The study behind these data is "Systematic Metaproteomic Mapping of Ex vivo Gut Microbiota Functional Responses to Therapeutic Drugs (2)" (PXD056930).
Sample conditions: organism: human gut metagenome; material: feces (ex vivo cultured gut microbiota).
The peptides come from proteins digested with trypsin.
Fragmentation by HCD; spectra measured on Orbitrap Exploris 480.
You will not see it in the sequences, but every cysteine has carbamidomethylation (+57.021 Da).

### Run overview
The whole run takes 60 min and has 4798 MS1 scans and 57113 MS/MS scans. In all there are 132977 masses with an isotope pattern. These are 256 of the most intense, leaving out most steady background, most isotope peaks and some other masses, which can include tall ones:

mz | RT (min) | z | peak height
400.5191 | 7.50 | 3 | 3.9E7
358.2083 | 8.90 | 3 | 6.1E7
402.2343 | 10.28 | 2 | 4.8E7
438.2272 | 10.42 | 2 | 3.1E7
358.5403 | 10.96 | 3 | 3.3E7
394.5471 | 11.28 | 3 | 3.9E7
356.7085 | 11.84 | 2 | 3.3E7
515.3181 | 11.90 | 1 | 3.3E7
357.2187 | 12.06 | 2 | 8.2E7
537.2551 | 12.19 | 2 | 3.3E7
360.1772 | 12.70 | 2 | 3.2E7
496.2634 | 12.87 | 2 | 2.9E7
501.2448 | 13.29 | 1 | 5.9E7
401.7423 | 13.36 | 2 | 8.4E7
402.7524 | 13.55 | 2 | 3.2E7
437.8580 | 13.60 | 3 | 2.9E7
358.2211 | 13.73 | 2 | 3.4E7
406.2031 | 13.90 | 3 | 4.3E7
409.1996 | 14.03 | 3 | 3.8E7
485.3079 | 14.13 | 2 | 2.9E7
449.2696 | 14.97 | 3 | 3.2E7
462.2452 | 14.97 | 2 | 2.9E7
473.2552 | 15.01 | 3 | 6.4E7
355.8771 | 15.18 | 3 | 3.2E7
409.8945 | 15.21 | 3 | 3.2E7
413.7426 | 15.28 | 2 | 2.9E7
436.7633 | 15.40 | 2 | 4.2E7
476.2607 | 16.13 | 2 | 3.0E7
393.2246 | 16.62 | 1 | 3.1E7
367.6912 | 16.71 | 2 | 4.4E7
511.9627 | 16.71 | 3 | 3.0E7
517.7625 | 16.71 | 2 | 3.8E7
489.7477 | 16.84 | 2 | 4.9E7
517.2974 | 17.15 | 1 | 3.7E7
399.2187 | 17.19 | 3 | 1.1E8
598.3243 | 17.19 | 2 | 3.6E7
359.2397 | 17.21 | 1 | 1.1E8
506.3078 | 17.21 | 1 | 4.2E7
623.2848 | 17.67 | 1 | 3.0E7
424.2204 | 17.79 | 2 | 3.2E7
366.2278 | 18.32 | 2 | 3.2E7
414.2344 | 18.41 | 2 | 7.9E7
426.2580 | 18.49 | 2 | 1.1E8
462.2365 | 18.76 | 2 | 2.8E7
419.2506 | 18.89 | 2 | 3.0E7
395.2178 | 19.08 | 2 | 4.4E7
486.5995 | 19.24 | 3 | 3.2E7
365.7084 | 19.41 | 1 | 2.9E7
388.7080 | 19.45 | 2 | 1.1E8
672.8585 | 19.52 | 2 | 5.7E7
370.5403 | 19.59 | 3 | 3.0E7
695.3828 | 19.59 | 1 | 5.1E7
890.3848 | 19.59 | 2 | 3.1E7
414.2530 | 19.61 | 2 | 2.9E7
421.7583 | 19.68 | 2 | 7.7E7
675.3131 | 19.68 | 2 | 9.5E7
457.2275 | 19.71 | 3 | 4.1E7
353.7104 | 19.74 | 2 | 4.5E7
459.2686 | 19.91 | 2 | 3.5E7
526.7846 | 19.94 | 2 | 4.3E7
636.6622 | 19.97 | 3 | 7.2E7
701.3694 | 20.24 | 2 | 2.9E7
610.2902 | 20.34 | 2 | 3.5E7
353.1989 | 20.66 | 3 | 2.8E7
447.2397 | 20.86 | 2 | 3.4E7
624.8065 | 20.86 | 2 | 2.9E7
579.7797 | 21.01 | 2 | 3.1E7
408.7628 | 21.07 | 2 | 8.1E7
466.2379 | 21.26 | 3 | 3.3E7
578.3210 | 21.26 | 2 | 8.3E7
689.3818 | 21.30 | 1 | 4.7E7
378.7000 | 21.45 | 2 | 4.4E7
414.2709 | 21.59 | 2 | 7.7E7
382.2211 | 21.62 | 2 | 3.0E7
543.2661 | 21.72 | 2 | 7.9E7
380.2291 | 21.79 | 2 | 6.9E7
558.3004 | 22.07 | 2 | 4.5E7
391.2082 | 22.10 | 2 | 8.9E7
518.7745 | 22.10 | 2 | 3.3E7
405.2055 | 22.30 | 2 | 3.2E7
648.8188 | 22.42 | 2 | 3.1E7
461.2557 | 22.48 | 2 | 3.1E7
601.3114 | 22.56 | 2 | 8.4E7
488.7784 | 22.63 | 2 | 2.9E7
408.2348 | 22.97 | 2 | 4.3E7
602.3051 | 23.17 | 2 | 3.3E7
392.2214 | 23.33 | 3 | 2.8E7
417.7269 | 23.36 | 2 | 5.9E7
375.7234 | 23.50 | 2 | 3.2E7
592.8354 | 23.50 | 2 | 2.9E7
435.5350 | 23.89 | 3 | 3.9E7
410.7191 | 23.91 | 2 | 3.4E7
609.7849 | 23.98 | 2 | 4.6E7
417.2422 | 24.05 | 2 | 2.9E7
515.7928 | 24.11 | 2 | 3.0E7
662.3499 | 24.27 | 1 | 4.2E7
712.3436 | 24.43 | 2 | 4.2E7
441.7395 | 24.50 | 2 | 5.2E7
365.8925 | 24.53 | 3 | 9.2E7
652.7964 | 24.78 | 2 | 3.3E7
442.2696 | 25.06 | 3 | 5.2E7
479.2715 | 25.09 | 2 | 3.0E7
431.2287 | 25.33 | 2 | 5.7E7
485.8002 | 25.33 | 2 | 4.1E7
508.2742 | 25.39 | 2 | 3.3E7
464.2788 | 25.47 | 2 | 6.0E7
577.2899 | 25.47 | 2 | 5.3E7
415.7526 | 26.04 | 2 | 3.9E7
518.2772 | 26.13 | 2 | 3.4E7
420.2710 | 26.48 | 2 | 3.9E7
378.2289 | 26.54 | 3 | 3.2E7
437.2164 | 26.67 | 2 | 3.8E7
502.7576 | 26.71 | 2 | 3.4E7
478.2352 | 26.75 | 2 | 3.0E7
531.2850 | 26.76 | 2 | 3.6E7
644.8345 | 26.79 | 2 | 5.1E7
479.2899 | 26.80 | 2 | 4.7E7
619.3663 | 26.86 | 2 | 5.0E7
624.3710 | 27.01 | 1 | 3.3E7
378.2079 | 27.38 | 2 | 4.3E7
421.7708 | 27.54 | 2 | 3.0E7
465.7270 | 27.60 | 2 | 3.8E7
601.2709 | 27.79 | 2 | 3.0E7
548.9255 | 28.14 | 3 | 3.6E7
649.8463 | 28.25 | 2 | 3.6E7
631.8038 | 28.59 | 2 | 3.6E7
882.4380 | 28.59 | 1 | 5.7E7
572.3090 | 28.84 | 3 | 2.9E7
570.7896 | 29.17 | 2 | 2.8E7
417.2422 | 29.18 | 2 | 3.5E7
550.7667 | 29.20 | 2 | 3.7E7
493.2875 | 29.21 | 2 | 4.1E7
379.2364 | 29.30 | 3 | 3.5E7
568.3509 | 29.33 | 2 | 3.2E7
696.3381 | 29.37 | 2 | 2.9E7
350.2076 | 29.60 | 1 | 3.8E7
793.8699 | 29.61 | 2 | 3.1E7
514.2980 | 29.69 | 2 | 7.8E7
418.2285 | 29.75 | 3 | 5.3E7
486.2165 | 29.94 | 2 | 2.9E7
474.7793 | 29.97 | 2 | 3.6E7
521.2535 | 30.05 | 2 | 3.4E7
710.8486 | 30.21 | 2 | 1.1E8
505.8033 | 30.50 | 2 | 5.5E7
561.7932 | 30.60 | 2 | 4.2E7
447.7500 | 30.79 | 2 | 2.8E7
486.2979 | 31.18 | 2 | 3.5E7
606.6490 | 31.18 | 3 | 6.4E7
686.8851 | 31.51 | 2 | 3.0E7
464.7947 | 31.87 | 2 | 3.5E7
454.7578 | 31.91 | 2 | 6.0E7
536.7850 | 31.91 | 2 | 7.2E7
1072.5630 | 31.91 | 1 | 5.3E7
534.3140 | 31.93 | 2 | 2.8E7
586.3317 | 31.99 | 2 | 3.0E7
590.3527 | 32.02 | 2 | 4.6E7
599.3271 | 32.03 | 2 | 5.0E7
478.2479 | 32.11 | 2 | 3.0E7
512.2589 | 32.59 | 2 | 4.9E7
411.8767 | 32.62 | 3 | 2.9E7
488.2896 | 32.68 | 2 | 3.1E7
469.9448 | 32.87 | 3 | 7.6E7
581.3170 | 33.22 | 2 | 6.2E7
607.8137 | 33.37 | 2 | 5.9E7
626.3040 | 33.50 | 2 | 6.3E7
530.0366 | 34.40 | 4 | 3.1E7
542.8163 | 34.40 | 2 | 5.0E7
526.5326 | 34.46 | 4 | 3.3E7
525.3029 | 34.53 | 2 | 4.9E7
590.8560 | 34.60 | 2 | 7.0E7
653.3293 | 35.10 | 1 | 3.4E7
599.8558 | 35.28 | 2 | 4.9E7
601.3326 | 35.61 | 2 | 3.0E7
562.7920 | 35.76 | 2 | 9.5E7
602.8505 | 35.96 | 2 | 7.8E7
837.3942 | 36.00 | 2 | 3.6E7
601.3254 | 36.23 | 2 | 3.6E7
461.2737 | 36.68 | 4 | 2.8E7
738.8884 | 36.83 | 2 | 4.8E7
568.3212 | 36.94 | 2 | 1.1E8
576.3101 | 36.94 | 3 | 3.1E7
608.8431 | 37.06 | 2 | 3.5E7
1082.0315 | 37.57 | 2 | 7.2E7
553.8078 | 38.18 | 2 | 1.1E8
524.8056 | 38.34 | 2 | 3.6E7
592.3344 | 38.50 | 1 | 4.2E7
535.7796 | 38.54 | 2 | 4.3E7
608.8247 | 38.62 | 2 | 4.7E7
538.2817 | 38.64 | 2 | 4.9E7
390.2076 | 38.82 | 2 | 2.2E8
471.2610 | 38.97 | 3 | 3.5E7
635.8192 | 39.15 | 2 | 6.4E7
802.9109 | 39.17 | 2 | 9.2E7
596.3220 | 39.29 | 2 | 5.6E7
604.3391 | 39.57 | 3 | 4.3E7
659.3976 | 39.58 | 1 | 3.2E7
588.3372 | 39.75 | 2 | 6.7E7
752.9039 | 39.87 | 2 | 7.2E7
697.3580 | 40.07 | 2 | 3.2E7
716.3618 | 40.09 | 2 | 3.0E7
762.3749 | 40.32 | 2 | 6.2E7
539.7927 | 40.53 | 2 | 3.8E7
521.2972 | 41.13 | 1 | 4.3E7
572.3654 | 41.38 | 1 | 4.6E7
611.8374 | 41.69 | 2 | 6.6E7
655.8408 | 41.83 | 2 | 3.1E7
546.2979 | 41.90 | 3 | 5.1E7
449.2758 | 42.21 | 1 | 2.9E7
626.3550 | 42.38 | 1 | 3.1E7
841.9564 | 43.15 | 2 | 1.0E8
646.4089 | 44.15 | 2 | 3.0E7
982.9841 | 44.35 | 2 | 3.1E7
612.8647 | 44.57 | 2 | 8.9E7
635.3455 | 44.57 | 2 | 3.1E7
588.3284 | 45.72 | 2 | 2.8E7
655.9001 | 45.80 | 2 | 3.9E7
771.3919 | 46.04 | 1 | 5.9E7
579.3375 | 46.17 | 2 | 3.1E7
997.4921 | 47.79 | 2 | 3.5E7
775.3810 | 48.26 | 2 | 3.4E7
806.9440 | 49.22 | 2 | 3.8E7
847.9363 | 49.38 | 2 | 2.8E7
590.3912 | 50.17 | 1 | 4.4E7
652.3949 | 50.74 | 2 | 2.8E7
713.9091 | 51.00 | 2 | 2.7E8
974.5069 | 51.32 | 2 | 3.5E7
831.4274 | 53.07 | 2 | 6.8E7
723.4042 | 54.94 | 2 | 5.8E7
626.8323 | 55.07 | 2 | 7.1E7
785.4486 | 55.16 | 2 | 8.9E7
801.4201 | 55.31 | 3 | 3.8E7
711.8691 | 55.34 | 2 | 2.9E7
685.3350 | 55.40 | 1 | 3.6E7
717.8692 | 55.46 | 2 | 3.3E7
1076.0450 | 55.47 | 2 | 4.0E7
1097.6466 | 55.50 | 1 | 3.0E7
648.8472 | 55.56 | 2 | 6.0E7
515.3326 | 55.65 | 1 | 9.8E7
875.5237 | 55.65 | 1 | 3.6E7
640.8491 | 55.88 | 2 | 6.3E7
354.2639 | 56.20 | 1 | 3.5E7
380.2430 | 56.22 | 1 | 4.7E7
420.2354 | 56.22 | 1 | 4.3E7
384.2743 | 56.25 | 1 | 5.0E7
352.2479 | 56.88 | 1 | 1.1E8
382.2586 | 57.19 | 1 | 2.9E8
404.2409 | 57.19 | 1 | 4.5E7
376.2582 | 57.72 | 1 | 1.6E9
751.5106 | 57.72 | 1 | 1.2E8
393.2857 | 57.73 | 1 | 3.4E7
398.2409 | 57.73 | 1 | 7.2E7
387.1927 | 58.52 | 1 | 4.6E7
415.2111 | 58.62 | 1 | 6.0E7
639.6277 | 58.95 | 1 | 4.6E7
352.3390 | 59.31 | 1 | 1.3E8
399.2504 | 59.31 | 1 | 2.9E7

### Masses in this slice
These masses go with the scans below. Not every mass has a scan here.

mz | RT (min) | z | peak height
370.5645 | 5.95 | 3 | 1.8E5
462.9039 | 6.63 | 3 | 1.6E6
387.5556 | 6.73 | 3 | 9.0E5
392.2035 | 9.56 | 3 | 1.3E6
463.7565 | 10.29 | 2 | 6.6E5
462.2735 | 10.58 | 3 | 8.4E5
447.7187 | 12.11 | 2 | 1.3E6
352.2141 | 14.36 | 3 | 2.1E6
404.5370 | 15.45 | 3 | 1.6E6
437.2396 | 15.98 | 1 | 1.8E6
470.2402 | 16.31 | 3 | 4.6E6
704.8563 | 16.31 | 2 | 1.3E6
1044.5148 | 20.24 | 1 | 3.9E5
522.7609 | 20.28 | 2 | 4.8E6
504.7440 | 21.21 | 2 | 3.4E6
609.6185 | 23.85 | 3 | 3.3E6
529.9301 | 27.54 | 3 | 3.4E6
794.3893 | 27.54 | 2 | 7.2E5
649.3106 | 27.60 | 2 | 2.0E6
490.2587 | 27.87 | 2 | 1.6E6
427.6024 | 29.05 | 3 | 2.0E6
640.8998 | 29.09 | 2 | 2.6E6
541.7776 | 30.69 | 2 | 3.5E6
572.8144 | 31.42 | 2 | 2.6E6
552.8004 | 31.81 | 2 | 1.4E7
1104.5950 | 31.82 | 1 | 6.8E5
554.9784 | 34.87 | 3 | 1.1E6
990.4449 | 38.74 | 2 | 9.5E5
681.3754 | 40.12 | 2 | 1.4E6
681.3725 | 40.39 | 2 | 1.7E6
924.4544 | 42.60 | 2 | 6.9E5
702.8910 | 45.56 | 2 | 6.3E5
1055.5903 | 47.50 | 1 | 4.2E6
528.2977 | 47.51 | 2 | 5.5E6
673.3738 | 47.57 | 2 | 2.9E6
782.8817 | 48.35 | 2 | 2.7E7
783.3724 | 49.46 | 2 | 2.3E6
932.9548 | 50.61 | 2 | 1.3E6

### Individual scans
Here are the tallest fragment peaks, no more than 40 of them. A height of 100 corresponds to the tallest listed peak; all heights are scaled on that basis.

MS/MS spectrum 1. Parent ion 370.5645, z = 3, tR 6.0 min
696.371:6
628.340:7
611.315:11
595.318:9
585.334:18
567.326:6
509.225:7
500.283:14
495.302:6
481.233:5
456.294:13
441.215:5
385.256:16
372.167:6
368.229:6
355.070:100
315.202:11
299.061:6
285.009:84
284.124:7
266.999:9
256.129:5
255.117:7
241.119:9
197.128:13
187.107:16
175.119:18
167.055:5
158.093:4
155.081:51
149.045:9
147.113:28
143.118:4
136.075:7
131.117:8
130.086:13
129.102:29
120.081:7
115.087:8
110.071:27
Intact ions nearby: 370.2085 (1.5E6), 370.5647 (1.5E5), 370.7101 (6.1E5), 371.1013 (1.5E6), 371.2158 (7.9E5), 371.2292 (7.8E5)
Matches: not identified

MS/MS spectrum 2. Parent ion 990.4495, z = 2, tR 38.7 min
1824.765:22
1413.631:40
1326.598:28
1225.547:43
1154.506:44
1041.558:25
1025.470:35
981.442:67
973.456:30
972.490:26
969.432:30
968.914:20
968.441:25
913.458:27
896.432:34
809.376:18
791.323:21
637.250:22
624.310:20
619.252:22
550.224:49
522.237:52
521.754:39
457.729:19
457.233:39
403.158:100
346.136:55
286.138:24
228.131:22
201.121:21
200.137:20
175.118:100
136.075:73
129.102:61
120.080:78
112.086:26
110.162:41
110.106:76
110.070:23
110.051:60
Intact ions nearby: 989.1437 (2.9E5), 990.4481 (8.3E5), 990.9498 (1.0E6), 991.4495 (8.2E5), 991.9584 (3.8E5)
Matches:
  (pyro)-QYAGFSTAEESNAFYRR	fairly high
Peaks accounted for: 175.118 is y1, 913.458 is y7, 521.754 is y8++, 346.136 is b3, 403.158 is b4, 550.224 is b5, 637.250 is b6, 896.432 is y7-NH3, 1025.470 is y8-NH3, 1154.506 is y9-NH3, 1225.547 is y10-NH3, 1326.598 is y11-NH3, 1413.631 is y12-NH3, 619.252 is b6-H2O, 791.323 is b8-H2O, 981.442 is precursor-H2O++, 112.086 is Imm-R-NH3, 120.080 is Imm-F, 136.075 is Imm-Y

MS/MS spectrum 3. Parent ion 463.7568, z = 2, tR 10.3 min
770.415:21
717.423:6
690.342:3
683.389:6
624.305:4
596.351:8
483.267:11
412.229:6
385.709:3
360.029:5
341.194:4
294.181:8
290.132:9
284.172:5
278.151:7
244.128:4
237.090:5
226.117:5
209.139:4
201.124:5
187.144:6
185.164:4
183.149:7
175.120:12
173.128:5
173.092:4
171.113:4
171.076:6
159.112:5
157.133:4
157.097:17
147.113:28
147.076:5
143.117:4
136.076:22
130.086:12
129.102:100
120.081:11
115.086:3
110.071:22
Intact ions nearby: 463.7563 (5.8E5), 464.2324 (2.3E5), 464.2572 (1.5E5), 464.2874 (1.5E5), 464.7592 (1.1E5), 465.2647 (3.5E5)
Matches:
  GVSSLAAGHK	high
Peaks accounted for: 147.113 is y1, 284.172 is y2, 341.194 is y3, 412.229 is y4, 483.267 is y5, 596.351 is y6, 683.389 is y7, 770.415 is y8, 385.709 is y8++, 157.097 is b2, 244.128 is b3, 130.086 is y1-NH3, 226.117 is b3-H2O, 129.102 is a2, 173.128 is SL-CO internal, 201.124 is SL internal, 110.071 is Imm-H

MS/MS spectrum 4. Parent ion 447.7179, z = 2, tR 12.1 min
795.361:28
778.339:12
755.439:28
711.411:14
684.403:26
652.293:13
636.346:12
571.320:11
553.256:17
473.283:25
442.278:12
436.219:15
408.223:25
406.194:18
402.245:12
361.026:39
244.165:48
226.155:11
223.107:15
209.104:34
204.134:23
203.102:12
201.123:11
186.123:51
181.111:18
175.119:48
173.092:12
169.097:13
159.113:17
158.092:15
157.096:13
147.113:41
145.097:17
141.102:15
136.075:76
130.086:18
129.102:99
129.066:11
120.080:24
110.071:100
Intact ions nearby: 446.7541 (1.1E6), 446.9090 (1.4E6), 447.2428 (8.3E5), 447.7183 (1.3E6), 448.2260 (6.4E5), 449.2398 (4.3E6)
Matches:
  VGNAFSDGK	high
Peaks accounted for: 147.113 is y1, 204.134 is y2, 406.194 is y4, 553.256 is y5, 795.361 is y8, 157.096 is b2, 130.086 is y1-NH3, 186.123 is y2-H2O, 778.339 is y8-NH3, 129.102 is a2, 120.080 is Imm-F

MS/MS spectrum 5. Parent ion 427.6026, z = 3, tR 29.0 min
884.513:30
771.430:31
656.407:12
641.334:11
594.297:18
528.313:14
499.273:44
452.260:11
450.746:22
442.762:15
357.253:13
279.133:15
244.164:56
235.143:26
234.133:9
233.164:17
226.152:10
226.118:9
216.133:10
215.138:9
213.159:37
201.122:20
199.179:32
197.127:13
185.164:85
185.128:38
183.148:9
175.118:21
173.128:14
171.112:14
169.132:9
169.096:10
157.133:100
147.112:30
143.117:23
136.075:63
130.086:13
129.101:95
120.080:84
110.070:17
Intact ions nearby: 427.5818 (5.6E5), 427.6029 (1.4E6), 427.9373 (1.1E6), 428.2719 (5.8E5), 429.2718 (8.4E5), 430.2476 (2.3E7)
Matches:
  ALVIIDKVANPK	high
Peaks accounted for: 147.112 is y1, 244.164 is y2, 528.313 is y5, 656.407 is y6, 771.430 is y7, 884.513 is y8, 442.762 is y8++, 185.128 is b2, 129.101 is y1-H2O, 130.086 is y1-NH3, 226.152 is y2-H2O, 157.133 is a2

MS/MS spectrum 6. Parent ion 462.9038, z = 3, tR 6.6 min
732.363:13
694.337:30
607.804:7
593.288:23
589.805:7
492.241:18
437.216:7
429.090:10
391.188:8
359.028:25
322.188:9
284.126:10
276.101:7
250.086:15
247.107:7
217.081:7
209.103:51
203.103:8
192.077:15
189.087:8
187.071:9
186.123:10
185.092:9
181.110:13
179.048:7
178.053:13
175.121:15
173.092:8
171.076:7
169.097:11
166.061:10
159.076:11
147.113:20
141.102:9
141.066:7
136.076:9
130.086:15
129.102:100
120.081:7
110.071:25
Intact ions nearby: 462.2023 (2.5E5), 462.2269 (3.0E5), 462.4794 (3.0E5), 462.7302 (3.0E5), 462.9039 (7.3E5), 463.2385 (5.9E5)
Matches:
  AHIDAGKTTTSER	high
Peaks accounted for: 175.121 is y1, 492.241 is y4, 593.288 is y5, 694.337 is y6, 589.805 is y11++, 209.103 is b2, 322.188 is b3, 437.216 is b4, 181.110 is a2, 110.071 is Imm-H

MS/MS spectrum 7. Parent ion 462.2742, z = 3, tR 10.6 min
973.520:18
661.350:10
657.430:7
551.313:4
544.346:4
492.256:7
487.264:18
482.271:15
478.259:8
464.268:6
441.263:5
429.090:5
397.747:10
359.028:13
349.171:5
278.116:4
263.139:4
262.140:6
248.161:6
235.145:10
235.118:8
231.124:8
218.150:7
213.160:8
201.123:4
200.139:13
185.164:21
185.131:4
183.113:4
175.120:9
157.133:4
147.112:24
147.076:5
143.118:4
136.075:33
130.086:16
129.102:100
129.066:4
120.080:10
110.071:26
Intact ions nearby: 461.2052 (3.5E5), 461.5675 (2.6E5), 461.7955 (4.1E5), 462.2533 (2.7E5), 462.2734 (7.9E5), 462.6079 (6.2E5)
Matches:
  VLAKPGSIHPHTK	high
Peaks accounted for: 147.112 is y1, 248.161 is y2, 482.271 is y4, 973.520 is y9, 487.264 is y9++, 551.313 is y10++, 213.160 is b2, 129.102 is y1-H2O, 130.086 is y1-NH3, 478.259 is y9-H2O++, 185.164 is a2, 492.256 is PGSIH internal, 110.071 is Imm-H

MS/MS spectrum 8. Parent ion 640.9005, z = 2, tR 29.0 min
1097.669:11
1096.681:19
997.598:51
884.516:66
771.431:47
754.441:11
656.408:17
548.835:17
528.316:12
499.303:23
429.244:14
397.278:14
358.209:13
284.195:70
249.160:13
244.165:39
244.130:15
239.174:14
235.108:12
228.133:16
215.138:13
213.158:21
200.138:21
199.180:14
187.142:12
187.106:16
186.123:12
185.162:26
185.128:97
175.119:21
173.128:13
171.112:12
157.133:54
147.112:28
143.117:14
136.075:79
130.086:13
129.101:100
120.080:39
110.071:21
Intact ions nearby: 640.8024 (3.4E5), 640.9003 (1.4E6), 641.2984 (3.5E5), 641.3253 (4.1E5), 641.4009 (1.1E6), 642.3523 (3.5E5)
The same neutral mass as scan 5, at another charge and at about the same time. Shared peaks include that scan's b2, y1, y2, y5, y6, y7 and y8.
Matches:
  ALVIIDKVANPK	high
Peaks accounted for: 147.112 is y1, 244.165 is y2, 358.209 is y3, 429.244 is y4, 528.316 is y5, 656.408 is y6, 771.431 is y7, 884.516 is y8, 997.598 is y9, 499.303 is y9++, 548.835 is y10++, 185.128 is b2, 284.195 is b3, 397.278 is b4, 129.101 is y1-H2O, 130.086 is y1-NH3, 157.133 is a2, 143.117 is VA-CO internal, 171.112 is VA internal, 185.162 is LV-CO internal, 213.158 is LV internal, 244.130 is DK internal

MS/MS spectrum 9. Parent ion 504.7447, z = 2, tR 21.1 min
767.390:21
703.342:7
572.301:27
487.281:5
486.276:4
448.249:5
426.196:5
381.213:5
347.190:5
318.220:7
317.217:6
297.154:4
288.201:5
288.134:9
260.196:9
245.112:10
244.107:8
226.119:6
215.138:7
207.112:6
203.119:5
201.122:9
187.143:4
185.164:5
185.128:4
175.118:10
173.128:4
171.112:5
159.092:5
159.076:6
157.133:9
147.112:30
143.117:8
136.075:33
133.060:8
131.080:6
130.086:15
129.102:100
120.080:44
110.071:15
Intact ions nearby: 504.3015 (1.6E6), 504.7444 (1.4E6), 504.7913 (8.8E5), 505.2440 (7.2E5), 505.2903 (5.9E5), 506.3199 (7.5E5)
Matches:
  ASFMPQAEK	high
Peaks accounted for: 147.112 is y1, 347.190 is y3, 572.301 is y5, 703.342 is y6, 159.076 is b2, 129.102 is y1-H2O, 130.086 is y1-NH3, 288.134 is b3-H2O, 131.080 is a2, 297.154 is PQA internal, 426.196 is PQAE internal, 120.080 is Imm-F

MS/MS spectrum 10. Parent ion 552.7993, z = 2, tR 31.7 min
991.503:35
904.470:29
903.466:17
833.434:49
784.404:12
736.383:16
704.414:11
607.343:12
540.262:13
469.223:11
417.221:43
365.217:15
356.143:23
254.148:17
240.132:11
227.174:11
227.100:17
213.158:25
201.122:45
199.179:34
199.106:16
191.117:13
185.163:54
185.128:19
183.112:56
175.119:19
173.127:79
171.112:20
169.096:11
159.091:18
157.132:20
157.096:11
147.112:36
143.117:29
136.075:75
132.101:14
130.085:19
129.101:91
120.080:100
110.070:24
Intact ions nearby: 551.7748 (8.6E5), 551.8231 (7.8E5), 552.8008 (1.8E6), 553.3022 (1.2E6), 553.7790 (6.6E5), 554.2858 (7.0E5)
Matches:
  ISAPEEIAFK	high
Peaks accounted for: 147.112 is y1, 365.217 is y3, 607.343 is y5, 736.383 is y6, 833.434 is y7, 417.221 is y7++, 904.470 is y8, 991.503 is y9, 201.122 is b2, 129.101 is y1-H2O, 130.085 is y1-NH3, 183.112 is b2-H2O, 254.148 is b3-H2O, 173.127 is a2, 157.132 is IA-CO internal, 169.096 is AP internal, 185.128 is IA internal, 199.106 is PE-CO internal, 227.100 is PE internal, 356.143 is PEE internal, 469.223 is PEEI internal, 540.262 is PEEIA internal, 120.080 is Imm-F

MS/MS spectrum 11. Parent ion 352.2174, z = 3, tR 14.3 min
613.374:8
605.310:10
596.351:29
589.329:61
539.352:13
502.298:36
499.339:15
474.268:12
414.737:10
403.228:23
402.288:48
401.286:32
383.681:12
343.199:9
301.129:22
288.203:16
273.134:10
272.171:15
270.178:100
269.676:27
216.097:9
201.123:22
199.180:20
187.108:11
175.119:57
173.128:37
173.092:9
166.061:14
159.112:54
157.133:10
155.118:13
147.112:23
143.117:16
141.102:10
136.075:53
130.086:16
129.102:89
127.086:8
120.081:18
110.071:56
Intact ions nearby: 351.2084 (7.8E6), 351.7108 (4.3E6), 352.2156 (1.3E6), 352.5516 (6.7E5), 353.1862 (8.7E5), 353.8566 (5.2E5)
Matches:
  LLTNNPVKR	high
Peaks accounted for: 175.119 is y1, 402.288 is y3, 499.339 is y4, 613.374 is y5, 414.737 is y7++, 596.351 is y5-NH3, 199.180 is a2

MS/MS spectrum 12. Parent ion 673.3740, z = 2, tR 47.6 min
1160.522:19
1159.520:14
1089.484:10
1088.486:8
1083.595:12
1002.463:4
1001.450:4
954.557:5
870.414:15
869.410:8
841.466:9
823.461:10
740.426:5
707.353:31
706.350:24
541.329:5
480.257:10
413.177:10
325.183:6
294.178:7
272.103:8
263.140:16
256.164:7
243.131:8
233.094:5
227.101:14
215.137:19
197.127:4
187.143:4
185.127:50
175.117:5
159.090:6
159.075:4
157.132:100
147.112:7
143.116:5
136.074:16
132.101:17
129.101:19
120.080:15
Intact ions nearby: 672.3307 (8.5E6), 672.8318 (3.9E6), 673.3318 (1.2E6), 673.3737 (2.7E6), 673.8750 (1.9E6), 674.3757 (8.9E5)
Matches:
  GLKLEQATIEML	low
  GLKLEQATLEML	low
I/L variants: identical fragment masses.
Peaks accounted for under the best match: 132.101 is y1, 263.140 is y2, 541.329 is b5, 740.426 is b7, 841.466 is b8, 954.557 is b9, 1083.595 is b10, 823.461 is b8-H2O, 143.116 is a2

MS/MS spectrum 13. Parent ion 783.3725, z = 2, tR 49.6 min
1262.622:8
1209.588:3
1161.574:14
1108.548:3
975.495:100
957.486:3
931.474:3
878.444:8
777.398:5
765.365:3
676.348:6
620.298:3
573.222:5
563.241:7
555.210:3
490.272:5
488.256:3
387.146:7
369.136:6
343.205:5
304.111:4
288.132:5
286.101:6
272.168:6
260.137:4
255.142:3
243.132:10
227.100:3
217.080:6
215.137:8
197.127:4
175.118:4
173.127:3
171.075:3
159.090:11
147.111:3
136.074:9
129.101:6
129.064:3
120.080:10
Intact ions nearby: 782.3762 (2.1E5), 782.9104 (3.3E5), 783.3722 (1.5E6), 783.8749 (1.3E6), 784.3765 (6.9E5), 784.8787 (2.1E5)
Matches:
  TN(deam)STWPTTWFAPR	high
Peaks accounted for: 175.118 is y1, 272.168 is y2, 343.205 is y3, 490.272 is y4, 676.348 is y5, 777.398 is y6, 878.444 is y7, 975.495 is y8, 488.256 is y8++, 1161.574 is y9, 1262.622 is y10, 217.080 is b2, 304.111 is b3, 255.142 is y2-NH3, 957.486 is y8-H2O, 286.101 is b3-H2O, 387.146 is b4-H2O, 573.222 is b5-H2O, 260.137 is TW-CO internal, 288.132 is TW internal, 120.080 is Imm-F, 159.090 is Imm-W

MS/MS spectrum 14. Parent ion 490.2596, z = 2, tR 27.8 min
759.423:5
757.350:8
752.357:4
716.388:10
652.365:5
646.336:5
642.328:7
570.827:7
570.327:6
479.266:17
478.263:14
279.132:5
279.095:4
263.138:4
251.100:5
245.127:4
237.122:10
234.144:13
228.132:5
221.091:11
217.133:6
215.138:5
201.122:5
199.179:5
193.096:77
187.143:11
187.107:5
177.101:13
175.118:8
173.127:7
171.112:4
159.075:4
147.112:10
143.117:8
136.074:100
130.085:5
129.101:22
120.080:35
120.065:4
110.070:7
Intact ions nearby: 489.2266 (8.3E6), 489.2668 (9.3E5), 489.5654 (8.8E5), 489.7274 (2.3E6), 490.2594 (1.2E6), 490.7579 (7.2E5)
Matches:
  GYLDDVAVK	fairly high
Peaks accounted for: 147.112 is y1, 646.336 is y6, 759.423 is y7, 221.091 is b2, 129.101 is y1-H2O, 130.085 is y1-NH3, 193.096 is a2, 143.117 is VA-CO internal, 171.112 is VA internal, 136.074 is Imm-Y

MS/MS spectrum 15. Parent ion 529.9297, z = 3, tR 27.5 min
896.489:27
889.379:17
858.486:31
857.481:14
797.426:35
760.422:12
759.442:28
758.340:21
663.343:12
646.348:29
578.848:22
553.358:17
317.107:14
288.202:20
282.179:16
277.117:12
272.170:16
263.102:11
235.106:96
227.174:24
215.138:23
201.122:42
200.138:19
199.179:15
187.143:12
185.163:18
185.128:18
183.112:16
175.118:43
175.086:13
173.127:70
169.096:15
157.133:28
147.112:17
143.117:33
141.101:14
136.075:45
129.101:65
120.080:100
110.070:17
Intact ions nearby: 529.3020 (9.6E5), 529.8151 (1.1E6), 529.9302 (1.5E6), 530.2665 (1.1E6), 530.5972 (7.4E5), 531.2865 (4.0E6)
Matches:
  DFSDNLVEDHKIR	high
Peaks accounted for: 175.118 is y1, 288.202 is y2, 553.358 is y4, 797.426 is y6, 896.489 is y7, 663.343 is y11++, 263.102 is b2, 200.138 is y3-NH3++, 235.106 is a2, 317.107 is SDN internal, 110.070 is Imm-H, 120.080 is Imm-F

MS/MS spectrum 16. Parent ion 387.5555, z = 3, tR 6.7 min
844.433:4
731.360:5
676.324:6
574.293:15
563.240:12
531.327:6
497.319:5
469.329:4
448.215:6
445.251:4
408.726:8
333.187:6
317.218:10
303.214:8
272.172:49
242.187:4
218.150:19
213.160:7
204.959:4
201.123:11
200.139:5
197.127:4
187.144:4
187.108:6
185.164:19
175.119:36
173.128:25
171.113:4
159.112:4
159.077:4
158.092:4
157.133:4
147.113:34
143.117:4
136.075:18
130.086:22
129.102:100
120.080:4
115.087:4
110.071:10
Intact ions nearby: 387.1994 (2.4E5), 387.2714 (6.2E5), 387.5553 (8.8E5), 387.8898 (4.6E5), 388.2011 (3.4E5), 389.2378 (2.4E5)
Matches:
  TKKEDEIVAK	fairly high
Peaks accounted for: 147.113 is y1, 218.150 is y2, 317.218 is y3, 159.112 is y3++, 731.360 is b6, 844.433 is b7, 129.102 is y1-H2O, 130.086 is y1-NH3, 200.139 is y2-H2O, 201.123 is y2-NH3, 171.113 is b3-NH3++

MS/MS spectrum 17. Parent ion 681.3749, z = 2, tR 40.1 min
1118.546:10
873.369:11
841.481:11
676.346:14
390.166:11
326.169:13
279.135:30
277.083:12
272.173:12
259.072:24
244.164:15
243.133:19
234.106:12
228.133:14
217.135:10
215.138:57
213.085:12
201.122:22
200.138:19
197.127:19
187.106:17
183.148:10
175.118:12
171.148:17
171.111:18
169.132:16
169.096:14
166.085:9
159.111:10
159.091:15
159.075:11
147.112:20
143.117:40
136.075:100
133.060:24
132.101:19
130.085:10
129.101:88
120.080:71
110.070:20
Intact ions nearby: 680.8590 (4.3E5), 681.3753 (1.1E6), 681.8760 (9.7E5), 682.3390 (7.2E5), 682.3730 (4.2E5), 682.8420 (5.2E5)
Matches:
  GLKLEQATIEM(ox)L	very low
  GLKLEQATLEM(ox)L	very low
I/L variants: identical fragment masses.
Peaks accounted for under the best match: 132.101 is y1, 279.135 is y2, 171.111 is b2, 841.481 is b8, 215.138 is y2-CH4SO, 390.166 is y3-H2O, 143.117 is a2

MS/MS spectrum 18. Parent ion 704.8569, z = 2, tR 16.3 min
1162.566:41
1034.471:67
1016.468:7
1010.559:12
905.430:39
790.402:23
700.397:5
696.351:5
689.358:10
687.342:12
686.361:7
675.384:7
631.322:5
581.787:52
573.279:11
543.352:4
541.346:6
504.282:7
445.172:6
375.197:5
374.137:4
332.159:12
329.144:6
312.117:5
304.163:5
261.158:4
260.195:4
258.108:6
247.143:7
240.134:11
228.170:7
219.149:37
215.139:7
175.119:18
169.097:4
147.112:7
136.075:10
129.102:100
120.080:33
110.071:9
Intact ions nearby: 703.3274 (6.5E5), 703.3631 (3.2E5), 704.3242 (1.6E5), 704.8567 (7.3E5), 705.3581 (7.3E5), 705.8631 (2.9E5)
Matches:
  FVKEDTSNIAER	high
Peaks accounted for: 175.119 is y1, 304.163 is y2, 375.197 is y3, 689.358 is y6, 790.402 is y7, 905.430 is y8, 1034.471 is y9, 1162.566 is y10, 581.787 is y10++, 631.322 is y11++, 247.143 is b2, 504.282 is b4, 1016.468 is y9-H2O, 573.279 is y10-NH3++, 219.149 is a2, 228.170 is VK internal, 120.080 is Imm-F

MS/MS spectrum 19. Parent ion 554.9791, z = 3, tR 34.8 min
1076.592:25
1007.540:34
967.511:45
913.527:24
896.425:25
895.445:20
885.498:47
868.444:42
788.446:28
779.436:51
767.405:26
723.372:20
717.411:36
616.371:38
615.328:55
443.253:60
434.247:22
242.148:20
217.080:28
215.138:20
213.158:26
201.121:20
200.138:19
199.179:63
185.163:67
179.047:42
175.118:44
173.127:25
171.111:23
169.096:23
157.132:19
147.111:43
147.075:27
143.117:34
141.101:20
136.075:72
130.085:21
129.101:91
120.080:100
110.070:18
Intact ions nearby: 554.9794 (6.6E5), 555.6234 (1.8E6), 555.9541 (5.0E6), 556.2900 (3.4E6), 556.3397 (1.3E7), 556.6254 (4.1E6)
Matches:
  VLGAGANIVTEYATKR	fairly high
Peaks accounted for: 175.118 is y1, 767.405 is y6, 868.444 is y7, 967.511 is y8, 213.158 is b2, 1007.540 is b11-H2O, 185.163 is a2, 242.148 is LGA internal, 136.075 is Imm-Y

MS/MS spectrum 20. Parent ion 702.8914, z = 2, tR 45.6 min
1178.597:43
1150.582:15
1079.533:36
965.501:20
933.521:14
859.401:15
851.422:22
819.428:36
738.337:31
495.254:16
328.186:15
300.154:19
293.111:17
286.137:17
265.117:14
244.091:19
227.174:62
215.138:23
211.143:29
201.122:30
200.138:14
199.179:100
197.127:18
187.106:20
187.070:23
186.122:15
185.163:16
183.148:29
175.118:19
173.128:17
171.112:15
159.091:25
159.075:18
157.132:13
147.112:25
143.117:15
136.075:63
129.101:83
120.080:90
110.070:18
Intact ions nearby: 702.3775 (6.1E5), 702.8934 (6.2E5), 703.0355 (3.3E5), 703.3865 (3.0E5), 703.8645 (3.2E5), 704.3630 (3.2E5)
Matches:
  LIVDLINEGGFSK	high
Peaks accounted for: 147.112 is y1, 495.254 is y5, 738.337 is y7, 851.422 is y8, 1079.533 is y10, 1178.597 is y11, 227.174 is b2, 129.101 is y1-H2O, 199.179 is a2, 244.091 is EGG internal, 328.186 is IVD internal, 120.080 is Imm-F

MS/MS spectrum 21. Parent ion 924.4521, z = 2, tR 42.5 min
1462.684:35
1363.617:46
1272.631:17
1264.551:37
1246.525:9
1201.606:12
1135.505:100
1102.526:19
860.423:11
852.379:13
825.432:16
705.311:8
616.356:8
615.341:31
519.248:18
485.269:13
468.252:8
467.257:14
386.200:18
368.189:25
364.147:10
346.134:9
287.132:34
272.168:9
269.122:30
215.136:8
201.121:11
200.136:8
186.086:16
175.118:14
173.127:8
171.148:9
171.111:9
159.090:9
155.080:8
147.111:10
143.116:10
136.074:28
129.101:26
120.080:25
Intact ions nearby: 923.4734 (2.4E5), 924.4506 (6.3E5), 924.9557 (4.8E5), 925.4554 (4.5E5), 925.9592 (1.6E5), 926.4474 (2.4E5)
Matches:
  ANTVVVEPWFADENTR	high
Peaks accounted for: 175.118 is y1, 519.248 is y4, 705.311 is y6, 852.379 is y7, 1135.505 is y9, 1264.551 is y10, 1363.617 is y11, 1462.684 is y12, 186.086 is b2, 287.132 is b3, 386.200 is b4, 485.269 is b5, 269.122 is b3-H2O, 368.189 is b4-H2O, 467.257 is b5-H2O, 173.127 is TV-CO internal, 201.121 is TV internal, 120.080 is Imm-F, 159.090 is Imm-W

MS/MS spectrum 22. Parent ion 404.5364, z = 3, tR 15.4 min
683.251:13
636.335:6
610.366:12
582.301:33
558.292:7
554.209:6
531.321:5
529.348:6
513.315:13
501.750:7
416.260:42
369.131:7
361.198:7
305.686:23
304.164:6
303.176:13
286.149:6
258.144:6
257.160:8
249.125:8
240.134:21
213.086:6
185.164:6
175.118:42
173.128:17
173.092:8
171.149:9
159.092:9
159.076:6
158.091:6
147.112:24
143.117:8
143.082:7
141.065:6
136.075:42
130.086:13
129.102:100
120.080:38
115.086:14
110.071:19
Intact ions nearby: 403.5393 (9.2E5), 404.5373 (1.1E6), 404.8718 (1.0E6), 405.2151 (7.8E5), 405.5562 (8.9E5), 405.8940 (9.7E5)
Matches:
  CAHANEILQR	high
Peaks accounted for: 175.118 is y1, 303.176 is y2, 416.260 is y3, 529.348 is y4, 369.131 is b3, 554.209 is b5, 683.251 is b6, 158.091 is y1-NH3, 286.149 is y2-NH3, 110.071 is Imm-H

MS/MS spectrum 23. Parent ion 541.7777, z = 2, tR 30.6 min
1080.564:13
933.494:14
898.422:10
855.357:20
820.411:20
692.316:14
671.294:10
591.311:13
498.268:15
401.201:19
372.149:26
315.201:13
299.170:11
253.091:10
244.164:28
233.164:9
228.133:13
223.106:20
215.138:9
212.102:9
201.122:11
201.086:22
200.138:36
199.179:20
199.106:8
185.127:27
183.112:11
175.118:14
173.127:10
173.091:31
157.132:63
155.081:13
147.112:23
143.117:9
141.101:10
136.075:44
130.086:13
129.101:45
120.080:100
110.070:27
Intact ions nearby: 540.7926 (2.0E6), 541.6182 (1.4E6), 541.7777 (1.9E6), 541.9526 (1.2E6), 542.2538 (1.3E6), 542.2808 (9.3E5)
Matches:
  ALNLDAIHDT	low
Peaks accounted for: 372.149 is y3, 671.294 is y6, 898.422 is y8, 185.127 is b2, 299.170 is b3, 157.132 is a2, 110.070 is Imm-H

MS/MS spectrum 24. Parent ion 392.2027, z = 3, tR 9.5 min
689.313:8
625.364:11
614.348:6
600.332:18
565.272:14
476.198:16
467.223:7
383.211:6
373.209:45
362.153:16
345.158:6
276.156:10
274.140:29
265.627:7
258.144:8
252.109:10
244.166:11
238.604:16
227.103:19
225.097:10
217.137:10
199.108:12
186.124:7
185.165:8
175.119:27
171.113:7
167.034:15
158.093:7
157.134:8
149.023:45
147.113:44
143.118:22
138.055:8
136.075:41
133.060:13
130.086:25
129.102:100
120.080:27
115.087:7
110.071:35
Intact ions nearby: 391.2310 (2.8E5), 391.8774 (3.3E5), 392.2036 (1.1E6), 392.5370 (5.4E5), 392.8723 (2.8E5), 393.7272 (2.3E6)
Matches:
  SHHNVGGLPEK	high
Peaks accounted for: 147.113 is y1, 276.156 is y2, 373.209 is y3, 600.332 is y6, 225.097 is b2, 362.153 is b3, 476.198 is b4, 238.604 is b4++, 689.313 is b7, 345.158 is b7++, 129.102 is y1-H2O, 130.086 is y1-NH3, 258.144 is y2-H2O, 110.071 is Imm-H

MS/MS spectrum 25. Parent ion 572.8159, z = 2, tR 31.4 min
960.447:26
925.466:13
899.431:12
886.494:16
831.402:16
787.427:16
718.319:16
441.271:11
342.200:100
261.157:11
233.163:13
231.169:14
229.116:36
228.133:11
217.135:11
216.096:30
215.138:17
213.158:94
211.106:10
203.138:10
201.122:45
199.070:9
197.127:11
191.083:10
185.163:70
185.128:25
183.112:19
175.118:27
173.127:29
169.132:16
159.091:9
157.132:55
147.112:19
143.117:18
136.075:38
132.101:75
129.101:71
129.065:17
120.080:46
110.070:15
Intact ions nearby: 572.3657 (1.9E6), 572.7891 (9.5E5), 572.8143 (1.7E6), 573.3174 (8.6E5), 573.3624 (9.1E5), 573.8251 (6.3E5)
Matches:
  TNEALKEVGAL	fairly high
Peaks accounted for: 132.101 is y1, 203.138 is y2, 216.096 is b2, 185.128 is y2-H2O, 199.070 is b2-NH3, 925.466 is b9-NH3

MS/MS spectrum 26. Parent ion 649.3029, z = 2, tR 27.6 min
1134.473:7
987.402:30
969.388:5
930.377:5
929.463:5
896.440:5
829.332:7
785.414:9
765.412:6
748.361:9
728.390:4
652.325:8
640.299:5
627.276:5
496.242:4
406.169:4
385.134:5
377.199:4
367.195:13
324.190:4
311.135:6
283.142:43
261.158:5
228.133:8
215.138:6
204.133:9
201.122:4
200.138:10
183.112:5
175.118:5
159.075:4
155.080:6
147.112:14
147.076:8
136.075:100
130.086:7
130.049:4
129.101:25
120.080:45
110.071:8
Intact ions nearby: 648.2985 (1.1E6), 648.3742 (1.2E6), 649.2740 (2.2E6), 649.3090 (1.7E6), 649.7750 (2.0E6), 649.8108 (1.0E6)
Matches:
  QADSMIFQTEK	fairly high
Peaks accounted for: 147.112 is y1, 377.199 is y3, 652.325 is y5, 765.412 is y6, 896.440 is y7, 129.101 is y1-H2O, 130.086 is y1-NH3, 385.134 is b4-NH3, 1134.473 is b10-NH3, 640.299 is precursor-H2O++, 120.080 is Imm-F

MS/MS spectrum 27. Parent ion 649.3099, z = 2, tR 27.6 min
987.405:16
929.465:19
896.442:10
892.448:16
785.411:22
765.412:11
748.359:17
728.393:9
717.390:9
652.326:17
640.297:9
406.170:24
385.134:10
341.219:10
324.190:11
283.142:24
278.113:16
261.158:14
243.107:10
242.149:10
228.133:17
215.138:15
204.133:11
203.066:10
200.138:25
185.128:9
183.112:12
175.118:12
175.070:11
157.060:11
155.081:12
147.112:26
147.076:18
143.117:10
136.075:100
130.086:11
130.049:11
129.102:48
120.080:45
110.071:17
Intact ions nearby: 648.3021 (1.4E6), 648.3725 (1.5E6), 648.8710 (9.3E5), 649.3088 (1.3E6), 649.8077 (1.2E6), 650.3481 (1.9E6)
Same precursor as scan 26 and at about the same time. Shared peaks include that scan's y1, y5, y6 and y7.
Matches:
  QADSMIFQTEK	fairly high
Peaks accounted for: 147.112 is y1, 652.326 is y5, 765.412 is y6, 896.442 is y7, 129.102 is y1-H2O, 130.086 is y1-NH3, 385.134 is b4-NH3, 640.297 is precursor-H2O++, 120.080 is Imm-F

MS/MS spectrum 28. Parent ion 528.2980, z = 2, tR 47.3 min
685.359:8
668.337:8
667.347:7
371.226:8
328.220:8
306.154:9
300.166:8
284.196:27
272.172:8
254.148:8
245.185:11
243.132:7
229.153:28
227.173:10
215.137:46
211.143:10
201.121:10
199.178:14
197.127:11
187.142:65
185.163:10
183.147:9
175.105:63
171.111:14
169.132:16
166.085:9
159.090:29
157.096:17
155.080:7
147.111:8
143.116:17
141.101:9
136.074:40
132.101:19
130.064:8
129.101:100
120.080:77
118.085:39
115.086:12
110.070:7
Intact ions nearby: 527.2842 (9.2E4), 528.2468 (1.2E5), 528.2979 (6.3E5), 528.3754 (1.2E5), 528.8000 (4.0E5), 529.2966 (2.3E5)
Matches:
  TILWNGPVGV	high
Peaks accounted for: 118.085 is y1, 175.105 is y2, 371.226 is y4, 215.137 is b2, 328.220 is b3, 685.359 is b6, 157.096 is y2-H2O, 197.127 is b2-H2O, 667.347 is b6-H2O, 668.337 is b6-NH3, 187.142 is a2, 254.148 is GPV internal, 159.090 is Imm-W

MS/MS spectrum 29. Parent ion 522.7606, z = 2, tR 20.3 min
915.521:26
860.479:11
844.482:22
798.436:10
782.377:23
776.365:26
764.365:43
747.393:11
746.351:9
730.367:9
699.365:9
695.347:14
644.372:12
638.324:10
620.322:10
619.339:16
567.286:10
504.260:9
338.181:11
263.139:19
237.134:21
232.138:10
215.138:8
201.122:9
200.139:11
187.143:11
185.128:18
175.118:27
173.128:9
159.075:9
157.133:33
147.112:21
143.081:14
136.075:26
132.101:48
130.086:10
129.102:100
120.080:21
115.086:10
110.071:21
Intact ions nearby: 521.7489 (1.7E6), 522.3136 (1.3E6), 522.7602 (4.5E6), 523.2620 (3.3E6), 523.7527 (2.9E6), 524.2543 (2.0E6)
Matches:
  VHTQTAGSML	high
Peaks accounted for: 132.101 is y1, 263.139 is y2, 237.134 is b2, 338.181 is b3, 567.286 is b5, 638.324 is b6, 695.347 is b7, 782.377 is b8, 764.365 is b8-H2O, 110.071 is Imm-H

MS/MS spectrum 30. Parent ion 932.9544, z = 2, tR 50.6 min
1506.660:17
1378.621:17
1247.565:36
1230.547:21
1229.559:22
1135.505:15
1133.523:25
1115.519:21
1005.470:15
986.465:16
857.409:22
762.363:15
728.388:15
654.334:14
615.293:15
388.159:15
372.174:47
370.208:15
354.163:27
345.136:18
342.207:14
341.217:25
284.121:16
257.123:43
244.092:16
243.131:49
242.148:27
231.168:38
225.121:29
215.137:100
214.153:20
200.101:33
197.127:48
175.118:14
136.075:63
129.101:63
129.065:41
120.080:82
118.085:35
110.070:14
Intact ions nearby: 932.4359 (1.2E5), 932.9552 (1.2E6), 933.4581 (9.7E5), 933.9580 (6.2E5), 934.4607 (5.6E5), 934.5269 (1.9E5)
Matches:
  EIELKDEFENMGAQLV	high
Peaks accounted for: 118.085 is y1, 231.168 is y2, 243.131 is b2, 372.174 is b3, 857.409 is b7, 1133.523 is b9, 1247.565 is b10, 1378.621 is b11, 1506.660 is b13, 341.217 is y3-H2O, 225.121 is b2-H2O, 354.163 is b3-H2O, 986.465 is b8-H2O, 1115.519 is b9-H2O, 1229.559 is b10-H2O, 1230.547 is b10-NH3, 215.137 is a2, 129.065 is GA internal, 200.101 is AQ internal, 214.153 is QL-CO internal, 242.148 is QL internal, 244.092 is EN internal, 257.123 is GAQ internal, 370.208 is GAQL internal, 388.159 is MGAQ internal, 120.080 is Imm-F

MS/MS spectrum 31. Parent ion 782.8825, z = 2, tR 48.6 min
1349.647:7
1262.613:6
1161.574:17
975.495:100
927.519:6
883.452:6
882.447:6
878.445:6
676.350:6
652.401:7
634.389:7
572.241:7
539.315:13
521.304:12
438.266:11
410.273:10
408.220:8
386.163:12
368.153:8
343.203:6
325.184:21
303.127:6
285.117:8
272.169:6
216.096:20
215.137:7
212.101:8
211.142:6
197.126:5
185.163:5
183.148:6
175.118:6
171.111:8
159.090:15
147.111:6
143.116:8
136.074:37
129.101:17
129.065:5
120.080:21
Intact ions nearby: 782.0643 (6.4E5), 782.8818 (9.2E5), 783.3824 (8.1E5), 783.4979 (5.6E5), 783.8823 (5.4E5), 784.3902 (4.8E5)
Against scan 13, the neutral mass is about 0.98 Da lighter. Shared peaks include scan 13's y1, y2, y3, y5, y7, y8, y9 and y10. Moved by the same mass: that scan's b2 to 216.096, b3 to 303.127.
Matches:
  TNSTWPTTWFAPR	high
Peaks accounted for: 175.118 is y1, 272.169 is y2, 343.203 is y3, 676.350 is y5, 878.445 is y7, 975.495 is y8, 1161.574 is y9, 1262.613 is y10, 1349.647 is y11, 216.096 is b2, 303.127 is b3, 285.117 is b3-H2O, 386.163 is b4-H2O, 572.241 is b5-H2O, 120.080 is Imm-F, 159.090 is Imm-W

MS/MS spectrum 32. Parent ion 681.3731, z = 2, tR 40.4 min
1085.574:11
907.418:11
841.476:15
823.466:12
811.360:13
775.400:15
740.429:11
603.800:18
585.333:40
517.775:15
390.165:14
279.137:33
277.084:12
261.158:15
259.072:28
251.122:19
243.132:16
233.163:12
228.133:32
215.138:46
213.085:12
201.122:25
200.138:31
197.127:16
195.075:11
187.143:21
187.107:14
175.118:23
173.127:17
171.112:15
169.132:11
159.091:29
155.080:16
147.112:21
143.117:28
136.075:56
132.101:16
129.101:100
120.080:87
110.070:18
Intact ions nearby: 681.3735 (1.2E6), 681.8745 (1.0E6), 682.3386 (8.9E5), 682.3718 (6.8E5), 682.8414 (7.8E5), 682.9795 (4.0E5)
Matches:
  GLKLEQATIEM(ox)L	low
  GLKLEQATLEM(ox)L	low
I/L variants: identical fragment masses.
Peaks accounted for under the best match: 132.101 is y1, 279.137 is y2, 171.112 is b2, 740.429 is b7, 841.476 is b8, 215.138 is y2-CH4SO, 390.165 is y3-H2O, 823.466 is b8-H2O, 143.117 is a2

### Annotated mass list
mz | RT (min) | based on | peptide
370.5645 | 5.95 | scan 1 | no label
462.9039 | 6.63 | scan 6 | AHIDAGKTTTSER
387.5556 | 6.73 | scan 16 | TKKEDEIVAK
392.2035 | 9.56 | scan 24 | SHHNVGGLPEK
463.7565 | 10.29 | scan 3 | GVSSLAAGHK
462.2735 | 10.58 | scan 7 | VLAKPGSIHPHTK
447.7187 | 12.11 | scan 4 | VGNAFSDGK
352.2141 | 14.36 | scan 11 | LLTNNPVKR
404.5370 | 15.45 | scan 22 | CAHANEILQR
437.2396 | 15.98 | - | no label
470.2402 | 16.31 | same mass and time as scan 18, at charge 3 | FVKEDTSNIAER
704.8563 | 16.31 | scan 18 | FVKEDTSNIAER
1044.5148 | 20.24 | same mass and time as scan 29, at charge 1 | VHTQTAGSML
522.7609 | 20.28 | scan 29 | VHTQTAGSML
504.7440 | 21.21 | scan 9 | ASFMPQAEK
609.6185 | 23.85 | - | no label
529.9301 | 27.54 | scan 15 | DFSDNLVEDHKIR
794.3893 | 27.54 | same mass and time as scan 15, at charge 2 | DFSDNLVEDHKIR
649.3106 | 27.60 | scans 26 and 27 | QADSMIFQTEK
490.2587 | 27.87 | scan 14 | GYLDDVAVK
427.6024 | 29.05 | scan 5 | ALVIIDKVANPK
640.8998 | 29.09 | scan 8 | ALVIIDKVANPK
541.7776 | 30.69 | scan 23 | ALNLDAIHDT (uncertain)
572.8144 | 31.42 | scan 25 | TNEALKEVGAL
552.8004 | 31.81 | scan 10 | ISAPEEIAFK
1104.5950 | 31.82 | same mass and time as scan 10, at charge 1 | ISAPEEIAFK
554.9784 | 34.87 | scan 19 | VLGAGANIVTEYATKR
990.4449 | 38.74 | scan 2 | (pyro)-QYAGFSTAEESNAFYRR
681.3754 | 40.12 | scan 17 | GLKLEQATIEM(ox)L (only a guess)
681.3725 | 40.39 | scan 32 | GLKLEQATIEM(ox)L (only a guess)
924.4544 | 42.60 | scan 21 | ANTVVVEPWFADENTR
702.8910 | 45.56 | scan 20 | LIVDLINEGGFSK
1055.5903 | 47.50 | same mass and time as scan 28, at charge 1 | TILWNGPVGV
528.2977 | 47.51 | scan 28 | TILWNGPVGV
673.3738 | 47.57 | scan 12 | GLKLEQATIEML (I or L uncertain)
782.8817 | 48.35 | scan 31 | TNSTWPTTWFAPR
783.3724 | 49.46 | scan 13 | TN(deam)STWPTTWFAPR
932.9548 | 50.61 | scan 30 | EIELKDEFENMGAQLV